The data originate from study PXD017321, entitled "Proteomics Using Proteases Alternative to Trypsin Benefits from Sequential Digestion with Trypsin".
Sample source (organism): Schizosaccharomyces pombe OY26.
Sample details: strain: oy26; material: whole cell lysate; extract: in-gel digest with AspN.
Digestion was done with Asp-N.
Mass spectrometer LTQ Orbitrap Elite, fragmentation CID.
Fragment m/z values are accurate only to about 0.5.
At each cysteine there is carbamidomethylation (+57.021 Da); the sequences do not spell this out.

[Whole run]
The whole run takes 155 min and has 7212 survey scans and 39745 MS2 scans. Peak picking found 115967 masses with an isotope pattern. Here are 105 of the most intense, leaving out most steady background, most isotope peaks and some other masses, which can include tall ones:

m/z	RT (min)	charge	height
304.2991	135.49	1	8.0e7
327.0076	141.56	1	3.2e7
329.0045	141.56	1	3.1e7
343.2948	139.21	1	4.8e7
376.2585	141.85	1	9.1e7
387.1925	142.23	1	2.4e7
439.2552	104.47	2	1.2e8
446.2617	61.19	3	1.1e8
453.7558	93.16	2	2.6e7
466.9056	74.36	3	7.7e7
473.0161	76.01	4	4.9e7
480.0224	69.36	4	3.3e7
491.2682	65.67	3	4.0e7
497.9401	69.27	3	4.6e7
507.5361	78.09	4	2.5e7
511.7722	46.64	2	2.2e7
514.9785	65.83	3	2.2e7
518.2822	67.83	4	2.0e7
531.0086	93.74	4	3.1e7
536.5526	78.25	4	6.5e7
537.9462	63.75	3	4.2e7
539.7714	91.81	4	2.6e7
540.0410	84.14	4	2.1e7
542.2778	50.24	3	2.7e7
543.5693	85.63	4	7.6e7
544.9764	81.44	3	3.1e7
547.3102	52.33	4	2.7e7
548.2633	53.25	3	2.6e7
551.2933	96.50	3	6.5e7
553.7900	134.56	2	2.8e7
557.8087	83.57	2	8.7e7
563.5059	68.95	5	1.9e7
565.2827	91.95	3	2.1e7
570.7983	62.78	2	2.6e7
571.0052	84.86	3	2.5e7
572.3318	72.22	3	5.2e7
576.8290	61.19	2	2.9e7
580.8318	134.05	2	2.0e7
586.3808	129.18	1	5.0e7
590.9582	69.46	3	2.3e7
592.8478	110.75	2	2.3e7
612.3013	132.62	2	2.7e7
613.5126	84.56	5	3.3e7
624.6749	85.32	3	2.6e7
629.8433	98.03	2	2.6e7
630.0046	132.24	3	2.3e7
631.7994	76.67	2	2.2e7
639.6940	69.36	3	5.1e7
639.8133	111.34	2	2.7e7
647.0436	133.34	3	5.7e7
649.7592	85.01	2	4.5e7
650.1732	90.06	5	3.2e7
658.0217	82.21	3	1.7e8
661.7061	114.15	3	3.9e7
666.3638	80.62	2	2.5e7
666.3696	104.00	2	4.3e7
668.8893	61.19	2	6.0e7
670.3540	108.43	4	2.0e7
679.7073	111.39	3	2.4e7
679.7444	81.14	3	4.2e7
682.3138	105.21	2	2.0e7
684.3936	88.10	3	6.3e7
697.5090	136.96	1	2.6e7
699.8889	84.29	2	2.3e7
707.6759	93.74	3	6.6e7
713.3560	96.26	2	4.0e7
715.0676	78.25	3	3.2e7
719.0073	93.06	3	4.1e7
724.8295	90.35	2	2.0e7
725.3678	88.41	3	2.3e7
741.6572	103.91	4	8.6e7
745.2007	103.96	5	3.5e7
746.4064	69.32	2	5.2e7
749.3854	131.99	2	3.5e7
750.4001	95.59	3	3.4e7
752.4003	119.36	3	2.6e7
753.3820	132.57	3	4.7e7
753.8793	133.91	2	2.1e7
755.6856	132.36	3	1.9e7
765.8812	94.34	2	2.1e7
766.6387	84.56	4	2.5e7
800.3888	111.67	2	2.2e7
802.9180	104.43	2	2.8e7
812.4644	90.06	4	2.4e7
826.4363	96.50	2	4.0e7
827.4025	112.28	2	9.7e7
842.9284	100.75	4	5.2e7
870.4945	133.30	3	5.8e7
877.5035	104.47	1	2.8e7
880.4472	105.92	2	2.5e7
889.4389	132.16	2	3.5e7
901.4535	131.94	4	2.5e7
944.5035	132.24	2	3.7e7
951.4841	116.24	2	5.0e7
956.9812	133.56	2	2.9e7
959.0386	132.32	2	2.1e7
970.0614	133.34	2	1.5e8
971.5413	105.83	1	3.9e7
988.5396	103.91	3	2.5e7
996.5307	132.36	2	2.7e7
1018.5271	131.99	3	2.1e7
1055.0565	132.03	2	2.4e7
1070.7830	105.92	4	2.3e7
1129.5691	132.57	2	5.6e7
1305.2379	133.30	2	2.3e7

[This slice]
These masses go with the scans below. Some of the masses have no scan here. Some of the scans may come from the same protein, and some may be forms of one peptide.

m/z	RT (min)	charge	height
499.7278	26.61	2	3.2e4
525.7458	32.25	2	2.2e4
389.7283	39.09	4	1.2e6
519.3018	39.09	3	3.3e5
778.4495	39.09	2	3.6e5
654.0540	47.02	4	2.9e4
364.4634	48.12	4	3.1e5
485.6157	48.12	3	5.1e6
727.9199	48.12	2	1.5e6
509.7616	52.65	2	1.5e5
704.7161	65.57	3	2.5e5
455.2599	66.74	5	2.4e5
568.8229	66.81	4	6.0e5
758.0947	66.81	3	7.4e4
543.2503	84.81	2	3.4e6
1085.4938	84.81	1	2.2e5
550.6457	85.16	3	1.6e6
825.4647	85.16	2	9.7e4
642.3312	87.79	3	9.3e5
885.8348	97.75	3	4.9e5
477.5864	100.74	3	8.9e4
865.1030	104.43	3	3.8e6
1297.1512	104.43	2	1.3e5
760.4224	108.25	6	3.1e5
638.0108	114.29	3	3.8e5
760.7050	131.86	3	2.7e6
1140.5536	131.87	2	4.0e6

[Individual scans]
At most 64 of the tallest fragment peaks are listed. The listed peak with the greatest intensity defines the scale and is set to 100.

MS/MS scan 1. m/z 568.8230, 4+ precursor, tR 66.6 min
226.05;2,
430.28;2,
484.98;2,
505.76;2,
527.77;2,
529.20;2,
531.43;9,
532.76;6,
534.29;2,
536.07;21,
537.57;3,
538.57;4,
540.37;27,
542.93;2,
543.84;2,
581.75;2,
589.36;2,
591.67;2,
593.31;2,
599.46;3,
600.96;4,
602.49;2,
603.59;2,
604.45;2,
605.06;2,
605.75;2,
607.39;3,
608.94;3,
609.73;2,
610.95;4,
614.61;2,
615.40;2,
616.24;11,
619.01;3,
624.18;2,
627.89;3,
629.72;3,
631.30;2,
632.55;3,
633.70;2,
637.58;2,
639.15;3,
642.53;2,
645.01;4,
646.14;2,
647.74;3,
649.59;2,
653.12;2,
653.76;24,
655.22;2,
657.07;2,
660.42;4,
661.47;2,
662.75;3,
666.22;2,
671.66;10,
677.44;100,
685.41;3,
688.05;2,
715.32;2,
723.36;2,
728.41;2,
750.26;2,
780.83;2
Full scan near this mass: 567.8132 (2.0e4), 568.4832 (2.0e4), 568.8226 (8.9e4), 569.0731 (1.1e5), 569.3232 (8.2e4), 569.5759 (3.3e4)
Peak annotations: 430.28 y4, 531.43 y5 +T, 660.42 y6 +E, 688.05 y12++, 653.76 y16+++, 677.44 y17+++ +A, 661.47 y6 isotope
Suggested sequence: DKAIKRWTIRNMVETAAIR
How sure: 0.99
Runners-up: none

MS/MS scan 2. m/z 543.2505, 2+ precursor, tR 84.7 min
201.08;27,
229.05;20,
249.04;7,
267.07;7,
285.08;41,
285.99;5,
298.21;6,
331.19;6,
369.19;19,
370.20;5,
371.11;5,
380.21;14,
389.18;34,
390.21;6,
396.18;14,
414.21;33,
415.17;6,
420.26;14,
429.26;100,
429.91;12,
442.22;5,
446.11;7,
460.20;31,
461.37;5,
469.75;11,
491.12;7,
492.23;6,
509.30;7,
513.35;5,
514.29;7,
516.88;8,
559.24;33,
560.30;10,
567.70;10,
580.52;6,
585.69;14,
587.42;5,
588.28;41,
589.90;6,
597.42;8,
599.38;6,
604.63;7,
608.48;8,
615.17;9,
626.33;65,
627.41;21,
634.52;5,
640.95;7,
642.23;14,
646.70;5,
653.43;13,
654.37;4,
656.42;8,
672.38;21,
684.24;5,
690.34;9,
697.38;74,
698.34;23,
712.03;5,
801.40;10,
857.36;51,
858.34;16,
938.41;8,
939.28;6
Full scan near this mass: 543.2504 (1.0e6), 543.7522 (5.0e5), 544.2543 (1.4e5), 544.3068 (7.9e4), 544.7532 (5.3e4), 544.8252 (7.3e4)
Peak annotations: 285.08 y2 +HE, 414.21 y3 +E, 626.33 y5 +VL, 697.38 y6 +A, 857.36 y7 +C, 429.26 y7++, 229.05 b2 +DL, 389.18 b3 +C, 460.20 b4 +A, 559.24 b5 +V, 672.38 b6 +L, 801.40 b7 +E, 938.41 b8 +H, 469.75 b8++, 267.07 y2-H2O, 396.18 y3-H2O, 509.30 y4-H2O, 420.26 y7-H2O++, 371.11 b3-H2O, 442.22 b4-H2O, 201.08 a2, 390.21 b3 isotope, 415.17 y3 isotope, 461.37 b4 isotope, 560.30 b5 isotope, 627.41 y5 isotope, 698.34 y6 isotope, 858.34 y7 isotope, 939.28 b8 isotope
Suggested sequence: DLCAVLEHE
How sure: 0.99
Runners-up: none

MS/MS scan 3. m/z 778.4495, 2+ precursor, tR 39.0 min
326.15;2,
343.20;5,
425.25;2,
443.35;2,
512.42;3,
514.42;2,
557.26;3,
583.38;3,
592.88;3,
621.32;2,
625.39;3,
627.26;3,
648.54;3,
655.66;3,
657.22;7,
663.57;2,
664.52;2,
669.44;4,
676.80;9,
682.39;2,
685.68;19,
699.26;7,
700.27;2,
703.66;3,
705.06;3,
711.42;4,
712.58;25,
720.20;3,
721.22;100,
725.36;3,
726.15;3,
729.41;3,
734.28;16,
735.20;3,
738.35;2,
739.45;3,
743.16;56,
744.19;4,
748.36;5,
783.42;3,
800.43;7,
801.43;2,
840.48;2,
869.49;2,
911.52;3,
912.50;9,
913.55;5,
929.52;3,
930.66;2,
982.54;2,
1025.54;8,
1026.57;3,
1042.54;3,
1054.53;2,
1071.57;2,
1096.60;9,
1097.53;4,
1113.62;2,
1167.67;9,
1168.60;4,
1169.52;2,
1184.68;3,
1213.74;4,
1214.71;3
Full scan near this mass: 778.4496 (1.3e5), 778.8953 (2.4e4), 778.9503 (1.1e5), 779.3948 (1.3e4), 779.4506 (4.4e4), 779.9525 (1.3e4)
Peak annotations: 343.20 y3 +PRA, 699.26 y6 +VTR, 800.43 y7 +T, 929.52 y8 +E, 1042.54 y9 +I, 1113.62 y10 +A, 1184.68 y11 +A, 721.22 y13++ +KK, 443.35 b4, 627.26 b6 +AI, 1213.74 b11, 734.28 b13++ +PR, 583.38 y5-NH3, 682.39 y6-NH3, 783.42 y7-NH3, 911.52 y8-H2O, 912.50 y8-NH3, 1025.54 y9-NH3, 1096.60 y10-NH3, 1167.67 y11-NH3, 425.25 b4-H2O, 738.35 b7-H2O, 739.45 b7-NH3, 840.48 b8-NH3, 700.27 y6 isotope, 801.43 y7 isotope, 913.55 y8-NH3 isotope, 930.66 y8 isotope, 1026.57 y9-NH3 isotope, 1097.53 y10-NH3 isotope, 1168.60 y11-NH3 isotope, 1214.71 b11 isotope
Suggested sequence: DKKAAIETVTRPRA
How sure: 0.99
Runners-up: none

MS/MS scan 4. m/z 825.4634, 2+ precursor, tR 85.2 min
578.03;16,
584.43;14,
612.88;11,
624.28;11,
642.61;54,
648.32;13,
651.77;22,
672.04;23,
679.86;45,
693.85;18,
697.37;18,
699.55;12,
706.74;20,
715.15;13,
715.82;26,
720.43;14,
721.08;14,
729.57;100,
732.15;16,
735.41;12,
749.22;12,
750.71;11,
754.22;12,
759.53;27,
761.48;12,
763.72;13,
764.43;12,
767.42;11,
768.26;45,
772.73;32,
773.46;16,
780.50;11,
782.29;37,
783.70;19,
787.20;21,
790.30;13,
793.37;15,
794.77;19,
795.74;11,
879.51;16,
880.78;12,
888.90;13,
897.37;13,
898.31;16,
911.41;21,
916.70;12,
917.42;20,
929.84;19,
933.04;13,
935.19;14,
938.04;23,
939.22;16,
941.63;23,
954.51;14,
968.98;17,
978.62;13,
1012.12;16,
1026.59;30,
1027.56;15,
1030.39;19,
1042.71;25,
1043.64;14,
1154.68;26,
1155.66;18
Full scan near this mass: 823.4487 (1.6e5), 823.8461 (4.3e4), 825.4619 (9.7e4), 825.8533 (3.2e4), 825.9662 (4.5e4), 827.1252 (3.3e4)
Peak annotations: 624.28 y6, 768.26 y14++, 584.43 b5, 697.37 b6 +L, 1026.59 b9 +LSE, 1154.68 b10 +K, 679.86 b12++ +FG, 729.57 b13++ +V, 879.51 b8-H2O, 1027.56 b9 isotope, 1155.66 b10 isotope
Suggested sequence: DAIRKLLSEKFGVSS
How sure: 0.99
Runners-up: none

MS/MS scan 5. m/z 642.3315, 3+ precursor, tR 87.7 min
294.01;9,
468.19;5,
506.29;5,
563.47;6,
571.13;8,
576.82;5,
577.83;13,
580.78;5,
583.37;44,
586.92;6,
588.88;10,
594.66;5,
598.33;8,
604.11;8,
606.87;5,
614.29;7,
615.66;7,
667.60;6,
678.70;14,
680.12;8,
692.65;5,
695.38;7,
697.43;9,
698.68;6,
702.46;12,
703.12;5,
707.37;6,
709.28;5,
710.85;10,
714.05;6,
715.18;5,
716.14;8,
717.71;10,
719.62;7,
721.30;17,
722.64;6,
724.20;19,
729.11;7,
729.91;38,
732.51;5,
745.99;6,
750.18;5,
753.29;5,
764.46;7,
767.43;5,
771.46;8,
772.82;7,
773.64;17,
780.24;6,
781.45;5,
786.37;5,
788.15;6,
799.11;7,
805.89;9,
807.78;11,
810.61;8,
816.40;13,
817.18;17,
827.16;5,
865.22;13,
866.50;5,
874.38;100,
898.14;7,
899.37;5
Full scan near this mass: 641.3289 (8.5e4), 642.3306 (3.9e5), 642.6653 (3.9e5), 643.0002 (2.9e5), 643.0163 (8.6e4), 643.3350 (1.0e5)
Peak annotations: 294.01 y2 +DC, 468.19 y4 +SS, 771.46 y7 +FGV, 697.43 b6, 810.61 b7 +L, 577.83 b10++ +SEK, 729.91 b13++ +FGV, 816.40 b15++ +SS, 874.38 b16++ +D, 583.37 b16+++, 865.22 b16-H2O++
Suggested sequence: DAIRKLLSEKFGVSSDC
How sure: 0.99
Runners-up: none

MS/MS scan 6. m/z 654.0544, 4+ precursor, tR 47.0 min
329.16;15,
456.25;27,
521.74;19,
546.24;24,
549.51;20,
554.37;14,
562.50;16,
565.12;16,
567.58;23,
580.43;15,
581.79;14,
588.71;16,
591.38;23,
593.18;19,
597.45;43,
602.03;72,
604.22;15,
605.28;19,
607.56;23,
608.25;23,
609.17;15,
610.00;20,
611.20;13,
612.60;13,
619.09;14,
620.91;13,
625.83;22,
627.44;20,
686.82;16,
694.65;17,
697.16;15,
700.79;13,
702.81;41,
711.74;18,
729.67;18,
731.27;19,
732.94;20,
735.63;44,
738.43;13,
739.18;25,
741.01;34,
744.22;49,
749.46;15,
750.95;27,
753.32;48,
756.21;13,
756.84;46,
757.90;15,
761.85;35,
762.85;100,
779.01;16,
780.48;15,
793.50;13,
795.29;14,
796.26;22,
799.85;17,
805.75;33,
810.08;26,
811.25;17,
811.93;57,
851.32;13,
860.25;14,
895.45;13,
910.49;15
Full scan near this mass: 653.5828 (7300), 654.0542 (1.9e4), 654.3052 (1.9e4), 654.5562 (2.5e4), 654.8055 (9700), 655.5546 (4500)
Peak annotations: 329.16 y2 +FY, 741.01 y13++, 546.24 b6, 796.26 b8 +YS, 895.45 b9 +V, 761.85 b15++ or y20+++
Suggested sequence: DASGSKYSVHTSNSTPQSKHNAFY
How sure: 0.99
Runners-up: none

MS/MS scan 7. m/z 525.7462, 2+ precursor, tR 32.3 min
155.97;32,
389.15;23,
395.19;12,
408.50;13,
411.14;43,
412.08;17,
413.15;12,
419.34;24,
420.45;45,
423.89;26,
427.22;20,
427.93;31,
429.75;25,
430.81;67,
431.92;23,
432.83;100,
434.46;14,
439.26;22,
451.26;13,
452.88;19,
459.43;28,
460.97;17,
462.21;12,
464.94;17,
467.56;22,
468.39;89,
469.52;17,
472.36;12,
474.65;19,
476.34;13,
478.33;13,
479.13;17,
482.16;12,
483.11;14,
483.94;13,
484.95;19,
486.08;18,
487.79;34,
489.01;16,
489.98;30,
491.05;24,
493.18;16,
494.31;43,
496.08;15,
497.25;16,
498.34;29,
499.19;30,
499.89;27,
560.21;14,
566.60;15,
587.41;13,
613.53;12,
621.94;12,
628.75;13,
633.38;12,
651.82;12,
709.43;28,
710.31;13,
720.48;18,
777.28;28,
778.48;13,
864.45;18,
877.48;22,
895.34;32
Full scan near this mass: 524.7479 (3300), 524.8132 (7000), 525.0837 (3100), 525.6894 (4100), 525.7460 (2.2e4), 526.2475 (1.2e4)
Peak annotations: 155.97 y1 +H, 633.38 y5, 720.48 y6 +S, 777.28 y7 +G, 389.15 y7++, 864.45 y8 +S, 432.83 y8++, 468.39 y9++ +A, 709.43 b7, 895.34 b9 +SV, 710.31 b7 isotope
Suggested sequence: DASGSKYSVH
How sure: 0.99
Runners-up: none

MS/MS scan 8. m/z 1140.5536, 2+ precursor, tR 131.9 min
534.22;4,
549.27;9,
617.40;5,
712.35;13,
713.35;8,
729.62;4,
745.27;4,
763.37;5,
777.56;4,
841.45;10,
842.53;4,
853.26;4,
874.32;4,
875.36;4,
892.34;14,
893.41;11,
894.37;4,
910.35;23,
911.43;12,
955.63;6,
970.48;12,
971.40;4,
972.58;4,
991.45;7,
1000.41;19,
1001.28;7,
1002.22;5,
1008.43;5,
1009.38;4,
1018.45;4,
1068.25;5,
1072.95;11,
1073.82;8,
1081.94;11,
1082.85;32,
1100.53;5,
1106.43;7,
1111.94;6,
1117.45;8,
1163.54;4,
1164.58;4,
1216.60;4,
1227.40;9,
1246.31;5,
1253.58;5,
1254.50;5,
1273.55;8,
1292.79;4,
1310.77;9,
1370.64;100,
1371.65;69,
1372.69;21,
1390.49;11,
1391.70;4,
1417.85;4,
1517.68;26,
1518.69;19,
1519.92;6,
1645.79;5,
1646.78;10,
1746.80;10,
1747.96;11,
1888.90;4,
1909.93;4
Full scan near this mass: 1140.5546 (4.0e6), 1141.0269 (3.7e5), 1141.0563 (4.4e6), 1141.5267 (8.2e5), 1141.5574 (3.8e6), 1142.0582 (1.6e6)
Peak annotations: 549.27 y4, 712.35 y5 +Y, 841.45 y6 +E, 970.48 y7 +E, 1117.45 y8 +F, 1216.60 y9 +V, 1273.55 y10 +G, 1370.64 y11 +P, 1517.68 y12 +F, 1645.79 y13 +Q, 1746.80 y14 +T, 1909.93 y15 +Y, 955.63 y15++, 1082.85 y18++ +IAA, 534.22 b5, 763.37 b7 +TQ, 910.35 b8 +F, 1163.54 b11 +PGV, 1310.77 b12 +F, 1008.43 b17++, 1081.94 b18++ +F, 1100.53 y8-NH3, 617.40 b6-H2O, 745.27 b7-H2O, 892.34 b8-H2O, 842.53 y6 isotope, 911.43 b8 isotope, 971.40 y7 isotope, 1371.65 y11 isotope, 1518.69 y12 isotope, 1747.96 y14 isotope
Suggested sequence: DIAAYTQFPGVFEEYRQFV
How sure: 0.99
Runners-up: none

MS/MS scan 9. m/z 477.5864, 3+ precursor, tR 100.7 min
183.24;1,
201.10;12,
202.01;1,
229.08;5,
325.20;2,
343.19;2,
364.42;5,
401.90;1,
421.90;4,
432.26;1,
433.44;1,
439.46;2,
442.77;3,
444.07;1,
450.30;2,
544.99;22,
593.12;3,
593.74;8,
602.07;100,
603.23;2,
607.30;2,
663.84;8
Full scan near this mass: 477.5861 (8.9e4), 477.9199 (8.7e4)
Peak annotations: 364.42 y6++, 421.90 y7++ +D, 544.99 y9++ +MD, 602.07 y10++ +N, 229.08 b2 +DL, 201.10 a2
Suggested sequence: DLNMDDIIRRVA
How sure: 0.90
Runners-up: none

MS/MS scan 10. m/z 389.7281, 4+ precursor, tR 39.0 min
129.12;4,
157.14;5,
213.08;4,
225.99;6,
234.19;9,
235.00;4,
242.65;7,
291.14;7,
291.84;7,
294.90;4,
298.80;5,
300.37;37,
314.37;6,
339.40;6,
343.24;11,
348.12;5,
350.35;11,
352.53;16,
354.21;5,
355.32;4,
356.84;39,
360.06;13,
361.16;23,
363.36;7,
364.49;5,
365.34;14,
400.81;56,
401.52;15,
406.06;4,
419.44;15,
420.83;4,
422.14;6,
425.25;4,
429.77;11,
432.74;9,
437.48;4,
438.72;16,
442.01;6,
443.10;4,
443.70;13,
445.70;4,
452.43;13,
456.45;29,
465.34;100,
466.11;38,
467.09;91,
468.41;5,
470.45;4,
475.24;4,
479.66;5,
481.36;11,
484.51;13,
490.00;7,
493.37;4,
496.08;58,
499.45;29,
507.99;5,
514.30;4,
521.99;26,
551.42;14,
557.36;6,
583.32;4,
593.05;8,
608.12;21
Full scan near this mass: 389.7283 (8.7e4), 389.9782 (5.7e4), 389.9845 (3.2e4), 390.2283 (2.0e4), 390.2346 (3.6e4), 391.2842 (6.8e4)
Peak annotations: 343.24 y3 +PRA, 499.45 y4 +R, 350.35 y6++ +VT, 400.81 y7++ +T, 465.34 y8++ +E, 521.99 y9++ +I, 593.05 y11++ +AA, 514.30 b5, 481.36 y4-H2O or y13+++
Suggested sequence: DKKAAIETVTRPRA
How sure: 0.99
Runners-up: none

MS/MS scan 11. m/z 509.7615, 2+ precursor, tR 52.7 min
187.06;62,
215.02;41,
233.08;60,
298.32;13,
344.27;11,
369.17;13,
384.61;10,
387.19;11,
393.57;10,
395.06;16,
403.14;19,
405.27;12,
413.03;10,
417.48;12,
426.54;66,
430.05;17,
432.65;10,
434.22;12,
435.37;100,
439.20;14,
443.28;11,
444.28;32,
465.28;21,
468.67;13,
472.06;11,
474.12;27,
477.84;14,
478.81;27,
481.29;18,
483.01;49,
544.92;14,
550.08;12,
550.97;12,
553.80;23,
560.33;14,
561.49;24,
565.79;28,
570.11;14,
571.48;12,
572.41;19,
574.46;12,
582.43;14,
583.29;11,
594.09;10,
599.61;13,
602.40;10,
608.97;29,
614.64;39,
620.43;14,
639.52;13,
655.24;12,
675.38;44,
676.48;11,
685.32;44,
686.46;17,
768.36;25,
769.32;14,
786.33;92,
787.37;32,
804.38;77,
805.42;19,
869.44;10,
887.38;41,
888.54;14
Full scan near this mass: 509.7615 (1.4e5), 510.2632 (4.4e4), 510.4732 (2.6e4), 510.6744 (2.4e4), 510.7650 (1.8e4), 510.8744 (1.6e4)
Peak annotations: 233.08 y2 +TL, 405.27 y4 +AT, 675.38 y6 +NR, 804.38 y7 +E, 215.02 b2 +DV, 685.32 b6, 786.33 b7 +T, 887.38 b8 +T, 444.28 b8++, 387.19 y4-H2O, 768.36 b7-H2O, 869.44 b8-H2O, 187.06 a2, 676.48 y6 isotope, 686.46 b6 isotope, 787.37 b7 isotope, 805.42 y7 isotope, 888.54 b8 isotope
Suggested sequence: DVENRATTL
How sure: 0.99
Runners-up: none

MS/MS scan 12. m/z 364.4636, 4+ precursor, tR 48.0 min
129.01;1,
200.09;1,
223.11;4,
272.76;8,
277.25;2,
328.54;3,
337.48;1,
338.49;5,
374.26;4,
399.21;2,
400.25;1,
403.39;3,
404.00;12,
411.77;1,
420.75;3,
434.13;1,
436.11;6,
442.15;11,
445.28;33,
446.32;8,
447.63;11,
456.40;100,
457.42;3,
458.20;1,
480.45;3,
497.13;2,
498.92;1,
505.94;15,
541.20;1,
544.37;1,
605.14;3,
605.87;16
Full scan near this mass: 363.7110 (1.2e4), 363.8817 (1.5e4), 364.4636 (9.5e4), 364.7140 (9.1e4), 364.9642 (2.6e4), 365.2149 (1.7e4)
Peak annotations: 374.26 y3 +KNL, 445.28 y4 +A, 223.11 y4++, 272.76 y5++ +V, 420.75 b8++, 456.40 b9++ +A, 505.94 b10++ +V, 404.00 b12+++ +AK, 442.15 b13+++ +N, 446.32 y4 isotope
Suggested sequence: DGKKVNPTAVAKNL
How sure: 0.99
Runners-up: none

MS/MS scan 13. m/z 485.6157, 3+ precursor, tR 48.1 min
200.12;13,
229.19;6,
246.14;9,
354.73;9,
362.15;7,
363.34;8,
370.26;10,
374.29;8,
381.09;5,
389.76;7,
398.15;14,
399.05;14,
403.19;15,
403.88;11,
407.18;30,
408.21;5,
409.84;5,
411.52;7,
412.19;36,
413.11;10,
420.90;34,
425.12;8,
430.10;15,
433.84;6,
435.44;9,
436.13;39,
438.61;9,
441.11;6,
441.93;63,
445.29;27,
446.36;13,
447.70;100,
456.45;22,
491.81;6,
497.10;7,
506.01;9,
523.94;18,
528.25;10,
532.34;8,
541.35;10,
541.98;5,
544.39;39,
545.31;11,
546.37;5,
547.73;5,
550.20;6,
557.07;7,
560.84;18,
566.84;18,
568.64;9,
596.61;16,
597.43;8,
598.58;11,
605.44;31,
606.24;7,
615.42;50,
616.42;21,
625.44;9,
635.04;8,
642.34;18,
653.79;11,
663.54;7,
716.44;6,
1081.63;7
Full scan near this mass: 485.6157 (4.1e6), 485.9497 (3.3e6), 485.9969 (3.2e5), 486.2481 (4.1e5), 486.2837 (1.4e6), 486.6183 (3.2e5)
Same neutral mass as scan 12, in a different charge state and at about the same time. The peaks in common include scan 12's b8++, b9++, b10++, y3 and y4.
Peak annotations: 246.14 y2 +NL, 374.29 y3 +K, 445.29 y4 +A, 544.39 y5 +V, 615.42 y6 +A, 716.44 y7 +T, 407.18 y8++ +P, 528.25 b5, 642.34 b6 +N, 370.26 b7++ +P, 420.90 b8++ +T, 456.45 b9++ +A, 506.01 b10++ +V, 1081.63 b11 +A, 541.35 b11++, 605.44 b12++ +K, 229.19 y2-NH3, 625.44 b6-NH3, 532.34 b11-H2O++, 596.61 b12-H2O++, 545.31 y5 isotope, 616.42 y6 isotope
Suggested sequence: DGKKVNPTAVAKNL
How sure: 0.99
Runners-up: none

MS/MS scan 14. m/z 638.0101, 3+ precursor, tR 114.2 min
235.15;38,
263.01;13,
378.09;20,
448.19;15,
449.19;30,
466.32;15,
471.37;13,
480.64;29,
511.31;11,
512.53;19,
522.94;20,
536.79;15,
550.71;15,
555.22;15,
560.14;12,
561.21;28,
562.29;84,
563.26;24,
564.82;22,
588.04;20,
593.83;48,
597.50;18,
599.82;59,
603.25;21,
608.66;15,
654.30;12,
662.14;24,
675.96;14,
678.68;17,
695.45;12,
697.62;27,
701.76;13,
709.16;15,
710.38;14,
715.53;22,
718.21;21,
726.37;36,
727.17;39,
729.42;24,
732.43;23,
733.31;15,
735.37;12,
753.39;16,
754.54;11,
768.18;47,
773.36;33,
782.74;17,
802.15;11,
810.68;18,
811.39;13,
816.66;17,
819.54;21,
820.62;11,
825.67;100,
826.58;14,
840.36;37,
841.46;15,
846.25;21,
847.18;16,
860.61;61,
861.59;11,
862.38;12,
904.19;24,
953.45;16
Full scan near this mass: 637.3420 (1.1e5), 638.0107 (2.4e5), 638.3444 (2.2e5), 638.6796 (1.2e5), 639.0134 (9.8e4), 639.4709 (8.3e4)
Peak annotations: 753.39 y7, 840.36 y8 +S, 953.45 y9 +L, 675.96 y12++ +RKL, 732.43 y13++ +I, 768.18 y14++ +A, 825.67 y15++ +D, 599.82 y16+++ +F, 263.01 b2 +DF, 378.09 b3 +D, 449.19 b4 +A, 562.29 b5 +I, 718.21 b6 +R, 536.79 b9++ +KLL, 709.16 b12++ +SEK, 782.74 b13++ +F, 860.61 b15++ +GV, 904.19 b16++ +S, 735.37 y7-H2O, 235.15 a2, 563.26 b5 isotope, 841.46 y8 isotope
Suggested sequence: DFDAIRKLLSEKFGVSS
How sure: 0.99
Runners-up: none

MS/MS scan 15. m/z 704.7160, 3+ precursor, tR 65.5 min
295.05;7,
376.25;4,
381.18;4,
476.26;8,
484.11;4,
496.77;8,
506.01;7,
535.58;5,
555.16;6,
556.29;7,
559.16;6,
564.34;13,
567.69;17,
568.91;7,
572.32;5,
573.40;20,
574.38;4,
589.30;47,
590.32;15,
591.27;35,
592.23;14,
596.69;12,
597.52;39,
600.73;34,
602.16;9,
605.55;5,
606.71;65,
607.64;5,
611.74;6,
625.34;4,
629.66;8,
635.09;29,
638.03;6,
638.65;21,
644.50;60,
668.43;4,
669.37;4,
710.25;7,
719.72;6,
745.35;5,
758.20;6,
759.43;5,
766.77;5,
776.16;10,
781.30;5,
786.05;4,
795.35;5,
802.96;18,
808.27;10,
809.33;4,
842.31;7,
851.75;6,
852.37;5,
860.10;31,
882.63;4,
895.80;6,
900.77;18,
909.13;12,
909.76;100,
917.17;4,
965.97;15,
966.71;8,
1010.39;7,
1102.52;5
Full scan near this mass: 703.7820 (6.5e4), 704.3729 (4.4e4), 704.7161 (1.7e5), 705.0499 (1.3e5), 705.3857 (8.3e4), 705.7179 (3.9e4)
Peak annotations: 295.05 y2 +IY, 1102.52 y10, 781.30 b7, 882.63 b8 +T, 1010.39 b9 +Q, 860.10 b16++, 909.76 b17++ +V, 965.97 b18++ +I, 376.25 y3-H2O, 496.77 b9-H2O++, 900.77 b17-H2O++, 644.50 b6 or b18+++
Suggested sequence: DVKATEHTQPTKTPAIVIY
How sure: 0.99
Runners-up: none

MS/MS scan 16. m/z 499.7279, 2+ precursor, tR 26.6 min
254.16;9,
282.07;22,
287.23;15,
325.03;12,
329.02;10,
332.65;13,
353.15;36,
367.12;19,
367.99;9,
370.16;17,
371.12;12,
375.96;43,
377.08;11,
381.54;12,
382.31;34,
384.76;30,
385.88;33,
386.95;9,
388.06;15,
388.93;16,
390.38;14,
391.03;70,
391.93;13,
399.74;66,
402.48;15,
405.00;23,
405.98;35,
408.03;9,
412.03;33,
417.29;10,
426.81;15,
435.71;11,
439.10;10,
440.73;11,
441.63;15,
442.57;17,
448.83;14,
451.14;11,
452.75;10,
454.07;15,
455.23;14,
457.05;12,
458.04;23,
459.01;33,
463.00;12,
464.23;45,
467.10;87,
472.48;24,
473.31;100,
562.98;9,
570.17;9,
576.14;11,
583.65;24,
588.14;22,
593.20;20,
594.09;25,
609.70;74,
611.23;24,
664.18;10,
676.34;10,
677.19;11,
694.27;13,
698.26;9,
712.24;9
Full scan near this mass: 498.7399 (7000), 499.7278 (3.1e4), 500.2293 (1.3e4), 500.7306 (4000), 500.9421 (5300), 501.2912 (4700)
Peak annotations: no assignments
Suggested sequence: not identified

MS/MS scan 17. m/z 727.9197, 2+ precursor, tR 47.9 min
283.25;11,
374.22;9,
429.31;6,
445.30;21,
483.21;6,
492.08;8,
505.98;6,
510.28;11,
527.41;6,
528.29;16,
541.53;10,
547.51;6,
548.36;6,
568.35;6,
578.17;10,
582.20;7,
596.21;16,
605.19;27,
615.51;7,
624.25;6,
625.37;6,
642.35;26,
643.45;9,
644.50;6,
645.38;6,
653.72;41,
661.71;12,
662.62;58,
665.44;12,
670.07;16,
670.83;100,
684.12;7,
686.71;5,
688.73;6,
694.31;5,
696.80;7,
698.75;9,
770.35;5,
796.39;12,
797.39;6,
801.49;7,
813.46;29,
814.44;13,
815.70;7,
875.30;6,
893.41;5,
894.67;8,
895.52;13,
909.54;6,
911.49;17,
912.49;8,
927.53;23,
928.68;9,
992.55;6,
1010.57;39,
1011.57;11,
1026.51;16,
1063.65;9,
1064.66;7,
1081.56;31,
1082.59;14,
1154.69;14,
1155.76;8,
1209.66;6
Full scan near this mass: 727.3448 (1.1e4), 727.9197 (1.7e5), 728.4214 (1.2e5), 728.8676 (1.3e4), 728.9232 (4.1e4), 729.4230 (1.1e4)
Same neutral mass as scan 13, at another charge and at about the same time. Shared peaks include scan 13's b5, b6, b11, b11++, y3, y4 and y6.
Peak annotations: 374.22 y3 +KNL, 445.30 y4 +A, 615.51 y6 +AV, 813.46 y8 +PT, 927.53 y9 +N, 1026.51 y10 +V, 1154.69 y11 +K, 578.17 y11++, 670.83 y13++ +GK, 429.31 b4, 528.29 b5 +V, 642.35 b6 +N, 911.49 b9 +PTA, 1010.57 b10 +V, 1081.56 b11 +A, 541.53 b11++, 1209.66 b12 +K, 662.62 b13++ +N, 527.41 y5-NH3, 796.39 y8-NH3, 909.54 y9-H2O, 283.25 b3-H2O, 510.28 b5-H2O, 624.25 b6-H2O, 625.37 b6-NH3, 893.41 b9-H2O, 992.55 b10-H2O, 1063.65 b11-H2O, 643.45 b6 isotope, 797.39 y8-NH3 isotope, 814.44 y8 isotope, 912.49 b9 isotope, 928.68 y9 isotope, 1011.57 b10 isotope, 1082.59 b11 isotope, 1155.76 y11 isotope
Suggested sequence: DGKKVNPTAVAKNL
How sure: 0.99
Runners-up: none

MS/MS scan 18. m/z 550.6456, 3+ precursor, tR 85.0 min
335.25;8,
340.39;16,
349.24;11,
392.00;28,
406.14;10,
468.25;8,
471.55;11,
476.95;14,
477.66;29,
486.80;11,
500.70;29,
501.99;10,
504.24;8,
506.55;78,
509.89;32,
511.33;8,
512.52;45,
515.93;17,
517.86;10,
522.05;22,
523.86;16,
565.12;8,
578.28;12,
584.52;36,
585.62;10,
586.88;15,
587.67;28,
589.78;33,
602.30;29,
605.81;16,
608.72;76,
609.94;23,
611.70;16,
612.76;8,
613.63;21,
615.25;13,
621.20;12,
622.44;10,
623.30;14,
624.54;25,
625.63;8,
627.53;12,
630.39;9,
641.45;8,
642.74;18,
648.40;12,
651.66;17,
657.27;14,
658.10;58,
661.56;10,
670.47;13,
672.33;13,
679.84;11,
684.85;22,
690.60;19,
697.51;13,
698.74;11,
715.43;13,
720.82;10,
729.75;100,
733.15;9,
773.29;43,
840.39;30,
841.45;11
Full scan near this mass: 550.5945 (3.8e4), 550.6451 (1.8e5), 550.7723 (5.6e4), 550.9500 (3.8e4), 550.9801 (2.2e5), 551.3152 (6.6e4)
Same neutral mass as scan 4, in a different charge state and at about the same time. Recurring here: scan 4's b5, b6, b13++ and y6.
Peak annotations: 349.24 y4, 624.54 y6 +KF, 840.39 y8 +SE, 477.66 y9++ +L, 512.52 y14+++, 584.52 b5, 697.51 b6 +L, 406.14 b7++ +L, 651.66 b11++, 729.75 b13++ +GV, 773.29 b14++ +S, 585.62 b5 isotope, 625.63 y6 isotope, 841.45 y8 isotope
Suggested sequence: DAIRKLLSEKFGVSS
How sure: 0.99
Runners-up: none

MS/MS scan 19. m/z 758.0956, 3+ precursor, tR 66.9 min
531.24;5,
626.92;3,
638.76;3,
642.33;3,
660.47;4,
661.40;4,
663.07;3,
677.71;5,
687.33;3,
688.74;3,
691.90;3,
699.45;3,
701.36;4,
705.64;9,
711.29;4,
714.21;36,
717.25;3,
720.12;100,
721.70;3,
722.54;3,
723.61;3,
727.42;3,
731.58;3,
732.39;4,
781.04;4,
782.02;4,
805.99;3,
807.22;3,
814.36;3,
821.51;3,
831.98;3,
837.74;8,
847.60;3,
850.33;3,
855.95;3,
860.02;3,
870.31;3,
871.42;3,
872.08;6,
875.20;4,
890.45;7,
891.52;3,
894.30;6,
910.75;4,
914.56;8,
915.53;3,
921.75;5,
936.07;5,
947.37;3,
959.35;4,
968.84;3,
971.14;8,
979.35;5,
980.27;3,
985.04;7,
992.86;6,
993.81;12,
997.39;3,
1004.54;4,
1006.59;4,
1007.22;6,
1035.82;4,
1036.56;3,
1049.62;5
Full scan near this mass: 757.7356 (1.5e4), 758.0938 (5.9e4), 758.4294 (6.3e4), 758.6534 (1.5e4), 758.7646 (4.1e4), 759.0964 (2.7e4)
Peak annotations: 531.24 y5, 890.45 y8 +MVE, 1004.54 y9 +N, 720.12 y18+++, 891.52 y8 isotope
Suggested sequence: DKAIKRWTIRNMVETAAIR
How sure: 0.99
Runners-up: none

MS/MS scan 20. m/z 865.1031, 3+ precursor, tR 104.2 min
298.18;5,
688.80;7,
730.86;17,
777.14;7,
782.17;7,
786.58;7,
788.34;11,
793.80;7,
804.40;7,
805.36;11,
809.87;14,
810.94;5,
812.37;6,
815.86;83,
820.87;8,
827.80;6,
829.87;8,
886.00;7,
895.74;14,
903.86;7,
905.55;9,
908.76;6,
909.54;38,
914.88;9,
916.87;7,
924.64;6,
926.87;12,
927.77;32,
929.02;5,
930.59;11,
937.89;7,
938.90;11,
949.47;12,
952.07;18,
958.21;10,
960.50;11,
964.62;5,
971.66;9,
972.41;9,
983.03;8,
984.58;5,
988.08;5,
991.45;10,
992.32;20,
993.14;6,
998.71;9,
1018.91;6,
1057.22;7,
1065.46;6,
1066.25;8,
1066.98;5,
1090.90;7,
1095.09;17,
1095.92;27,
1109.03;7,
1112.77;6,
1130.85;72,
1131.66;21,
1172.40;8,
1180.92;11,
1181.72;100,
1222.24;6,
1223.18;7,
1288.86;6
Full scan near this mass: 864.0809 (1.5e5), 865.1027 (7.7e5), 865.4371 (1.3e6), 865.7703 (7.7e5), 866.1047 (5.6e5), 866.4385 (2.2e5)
Peak annotations: 804.40 y7, 805.36 b7, 1288.86 b11, 895.74 b16++, 1095.09 b19++ +ENR, 1130.85 b20++ +A, 1180.92 b21++ +T, 905.55 a8, 788.34 b14++ or b7-NH3
Suggested sequence: DLAQFMVQNKLSAEDVENRATTL
How sure: 0.90
Runners-up: none

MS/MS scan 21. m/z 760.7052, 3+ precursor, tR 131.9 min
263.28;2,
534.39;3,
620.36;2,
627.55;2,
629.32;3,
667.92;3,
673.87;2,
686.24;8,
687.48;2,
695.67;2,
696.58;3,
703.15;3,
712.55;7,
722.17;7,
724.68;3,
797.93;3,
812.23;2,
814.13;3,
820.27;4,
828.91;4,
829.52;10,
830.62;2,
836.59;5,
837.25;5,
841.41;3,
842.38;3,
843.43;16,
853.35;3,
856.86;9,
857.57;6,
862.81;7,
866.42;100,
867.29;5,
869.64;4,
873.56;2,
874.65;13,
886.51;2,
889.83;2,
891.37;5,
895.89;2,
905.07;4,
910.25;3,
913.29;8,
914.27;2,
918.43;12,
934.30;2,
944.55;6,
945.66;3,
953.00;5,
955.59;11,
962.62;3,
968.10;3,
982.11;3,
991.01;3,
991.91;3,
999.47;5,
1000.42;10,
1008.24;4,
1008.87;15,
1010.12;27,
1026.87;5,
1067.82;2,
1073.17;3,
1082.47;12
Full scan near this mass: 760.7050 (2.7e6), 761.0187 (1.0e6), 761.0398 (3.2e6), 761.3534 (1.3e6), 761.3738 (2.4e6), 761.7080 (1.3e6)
Same neutral mass as scan 8, at another charge and at about the same time. Recurring here: scan 8's b5, b17++, y6 and y15++.
Peak annotations: 841.41 y6, 686.24 y11++, 955.59 y15++, 991.01 y16++ +A, 534.39 b5, 866.42 b15++, 944.55 b16++ +R, 1008.87 b17++ +Q, 1082.47 b18++ +F
Suggested sequence: DIAAYTQFPGVFEEYRQFV
How sure: 0.99
Runners-up: none

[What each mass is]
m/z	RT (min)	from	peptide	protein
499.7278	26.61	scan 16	unknown	-
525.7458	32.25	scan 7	DASGSKYSVH	app1
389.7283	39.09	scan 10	DKKAAIETVTRPRA	pyr1
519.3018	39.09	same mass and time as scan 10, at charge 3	DKKAAIETVTRPRA	pyr1
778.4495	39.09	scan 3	DKKAAIETVTRPRA	pyr1
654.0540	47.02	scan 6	DASGSKYSVHTSNSTPQSKHNAFY	app1
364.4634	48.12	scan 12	DGKKVNPTAVAKNL	rps2602
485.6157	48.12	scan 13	DGKKVNPTAVAKNL	rps2602
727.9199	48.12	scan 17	DGKKVNPTAVAKNL	rps2602
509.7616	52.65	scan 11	DVENRATTL	pyr1
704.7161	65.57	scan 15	DVKATEHTQPTKTPAIVIY	app1
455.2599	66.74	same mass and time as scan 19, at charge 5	DKAIKRWTIRNMVETAAIR	rps2602
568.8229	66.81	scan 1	DKAIKRWTIRNMVETAAIR	rps2602
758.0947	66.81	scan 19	DKAIKRWTIRNMVETAAIR	rps2602
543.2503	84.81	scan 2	DLCAVLEHE	pyr1
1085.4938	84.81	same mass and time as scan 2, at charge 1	DLCAVLEHE	pyr1
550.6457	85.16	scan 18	DAIRKLLSEKFGVSS	pyr1
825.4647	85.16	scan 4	DAIRKLLSEKFGVSS	pyr1
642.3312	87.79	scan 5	DAIRKLLSEKFGVSSDC	pyr1
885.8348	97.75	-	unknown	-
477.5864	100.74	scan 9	DLNMDDIIRRVA	app1
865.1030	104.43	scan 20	DLAQFMVQNKLSAEDVENRATTL	pyr1
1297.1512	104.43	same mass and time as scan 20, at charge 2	DLAQFMVQNKLSAEDVENRATTL	pyr1
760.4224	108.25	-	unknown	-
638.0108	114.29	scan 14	DFDAIRKLLSEKFGVSS	pyr1
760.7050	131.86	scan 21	DIAAYTQFPGVFEEYRQFV	pyr1
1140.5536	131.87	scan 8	DIAAYTQFPGVFEEYRQFV	pyr1

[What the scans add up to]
- Scans 1, 12, 13, 17 and 19: 2 peptides of Small ribosomal subunit protein eS26B (rps2602, Q9UTG4). These scans cover residues 33-51 and 106-119 of its 119 residues.
- Scans 2, 3, 4, 5, 8, 10, 11, 14, 18, 20 and 21: 8 peptides of Pyruvate carboxylase (pyr1, Q9UUE1). These scans cover residues 920-942, 991-1028, 1096-1109 and 1177-1185 of its 1185 residues.
- Scans 6, 7, 9 and 15: 4 peptides of Protein app1 (app1, Q9P7E8). These scans cover residues 122-157 and 716-734 of its 857 residues.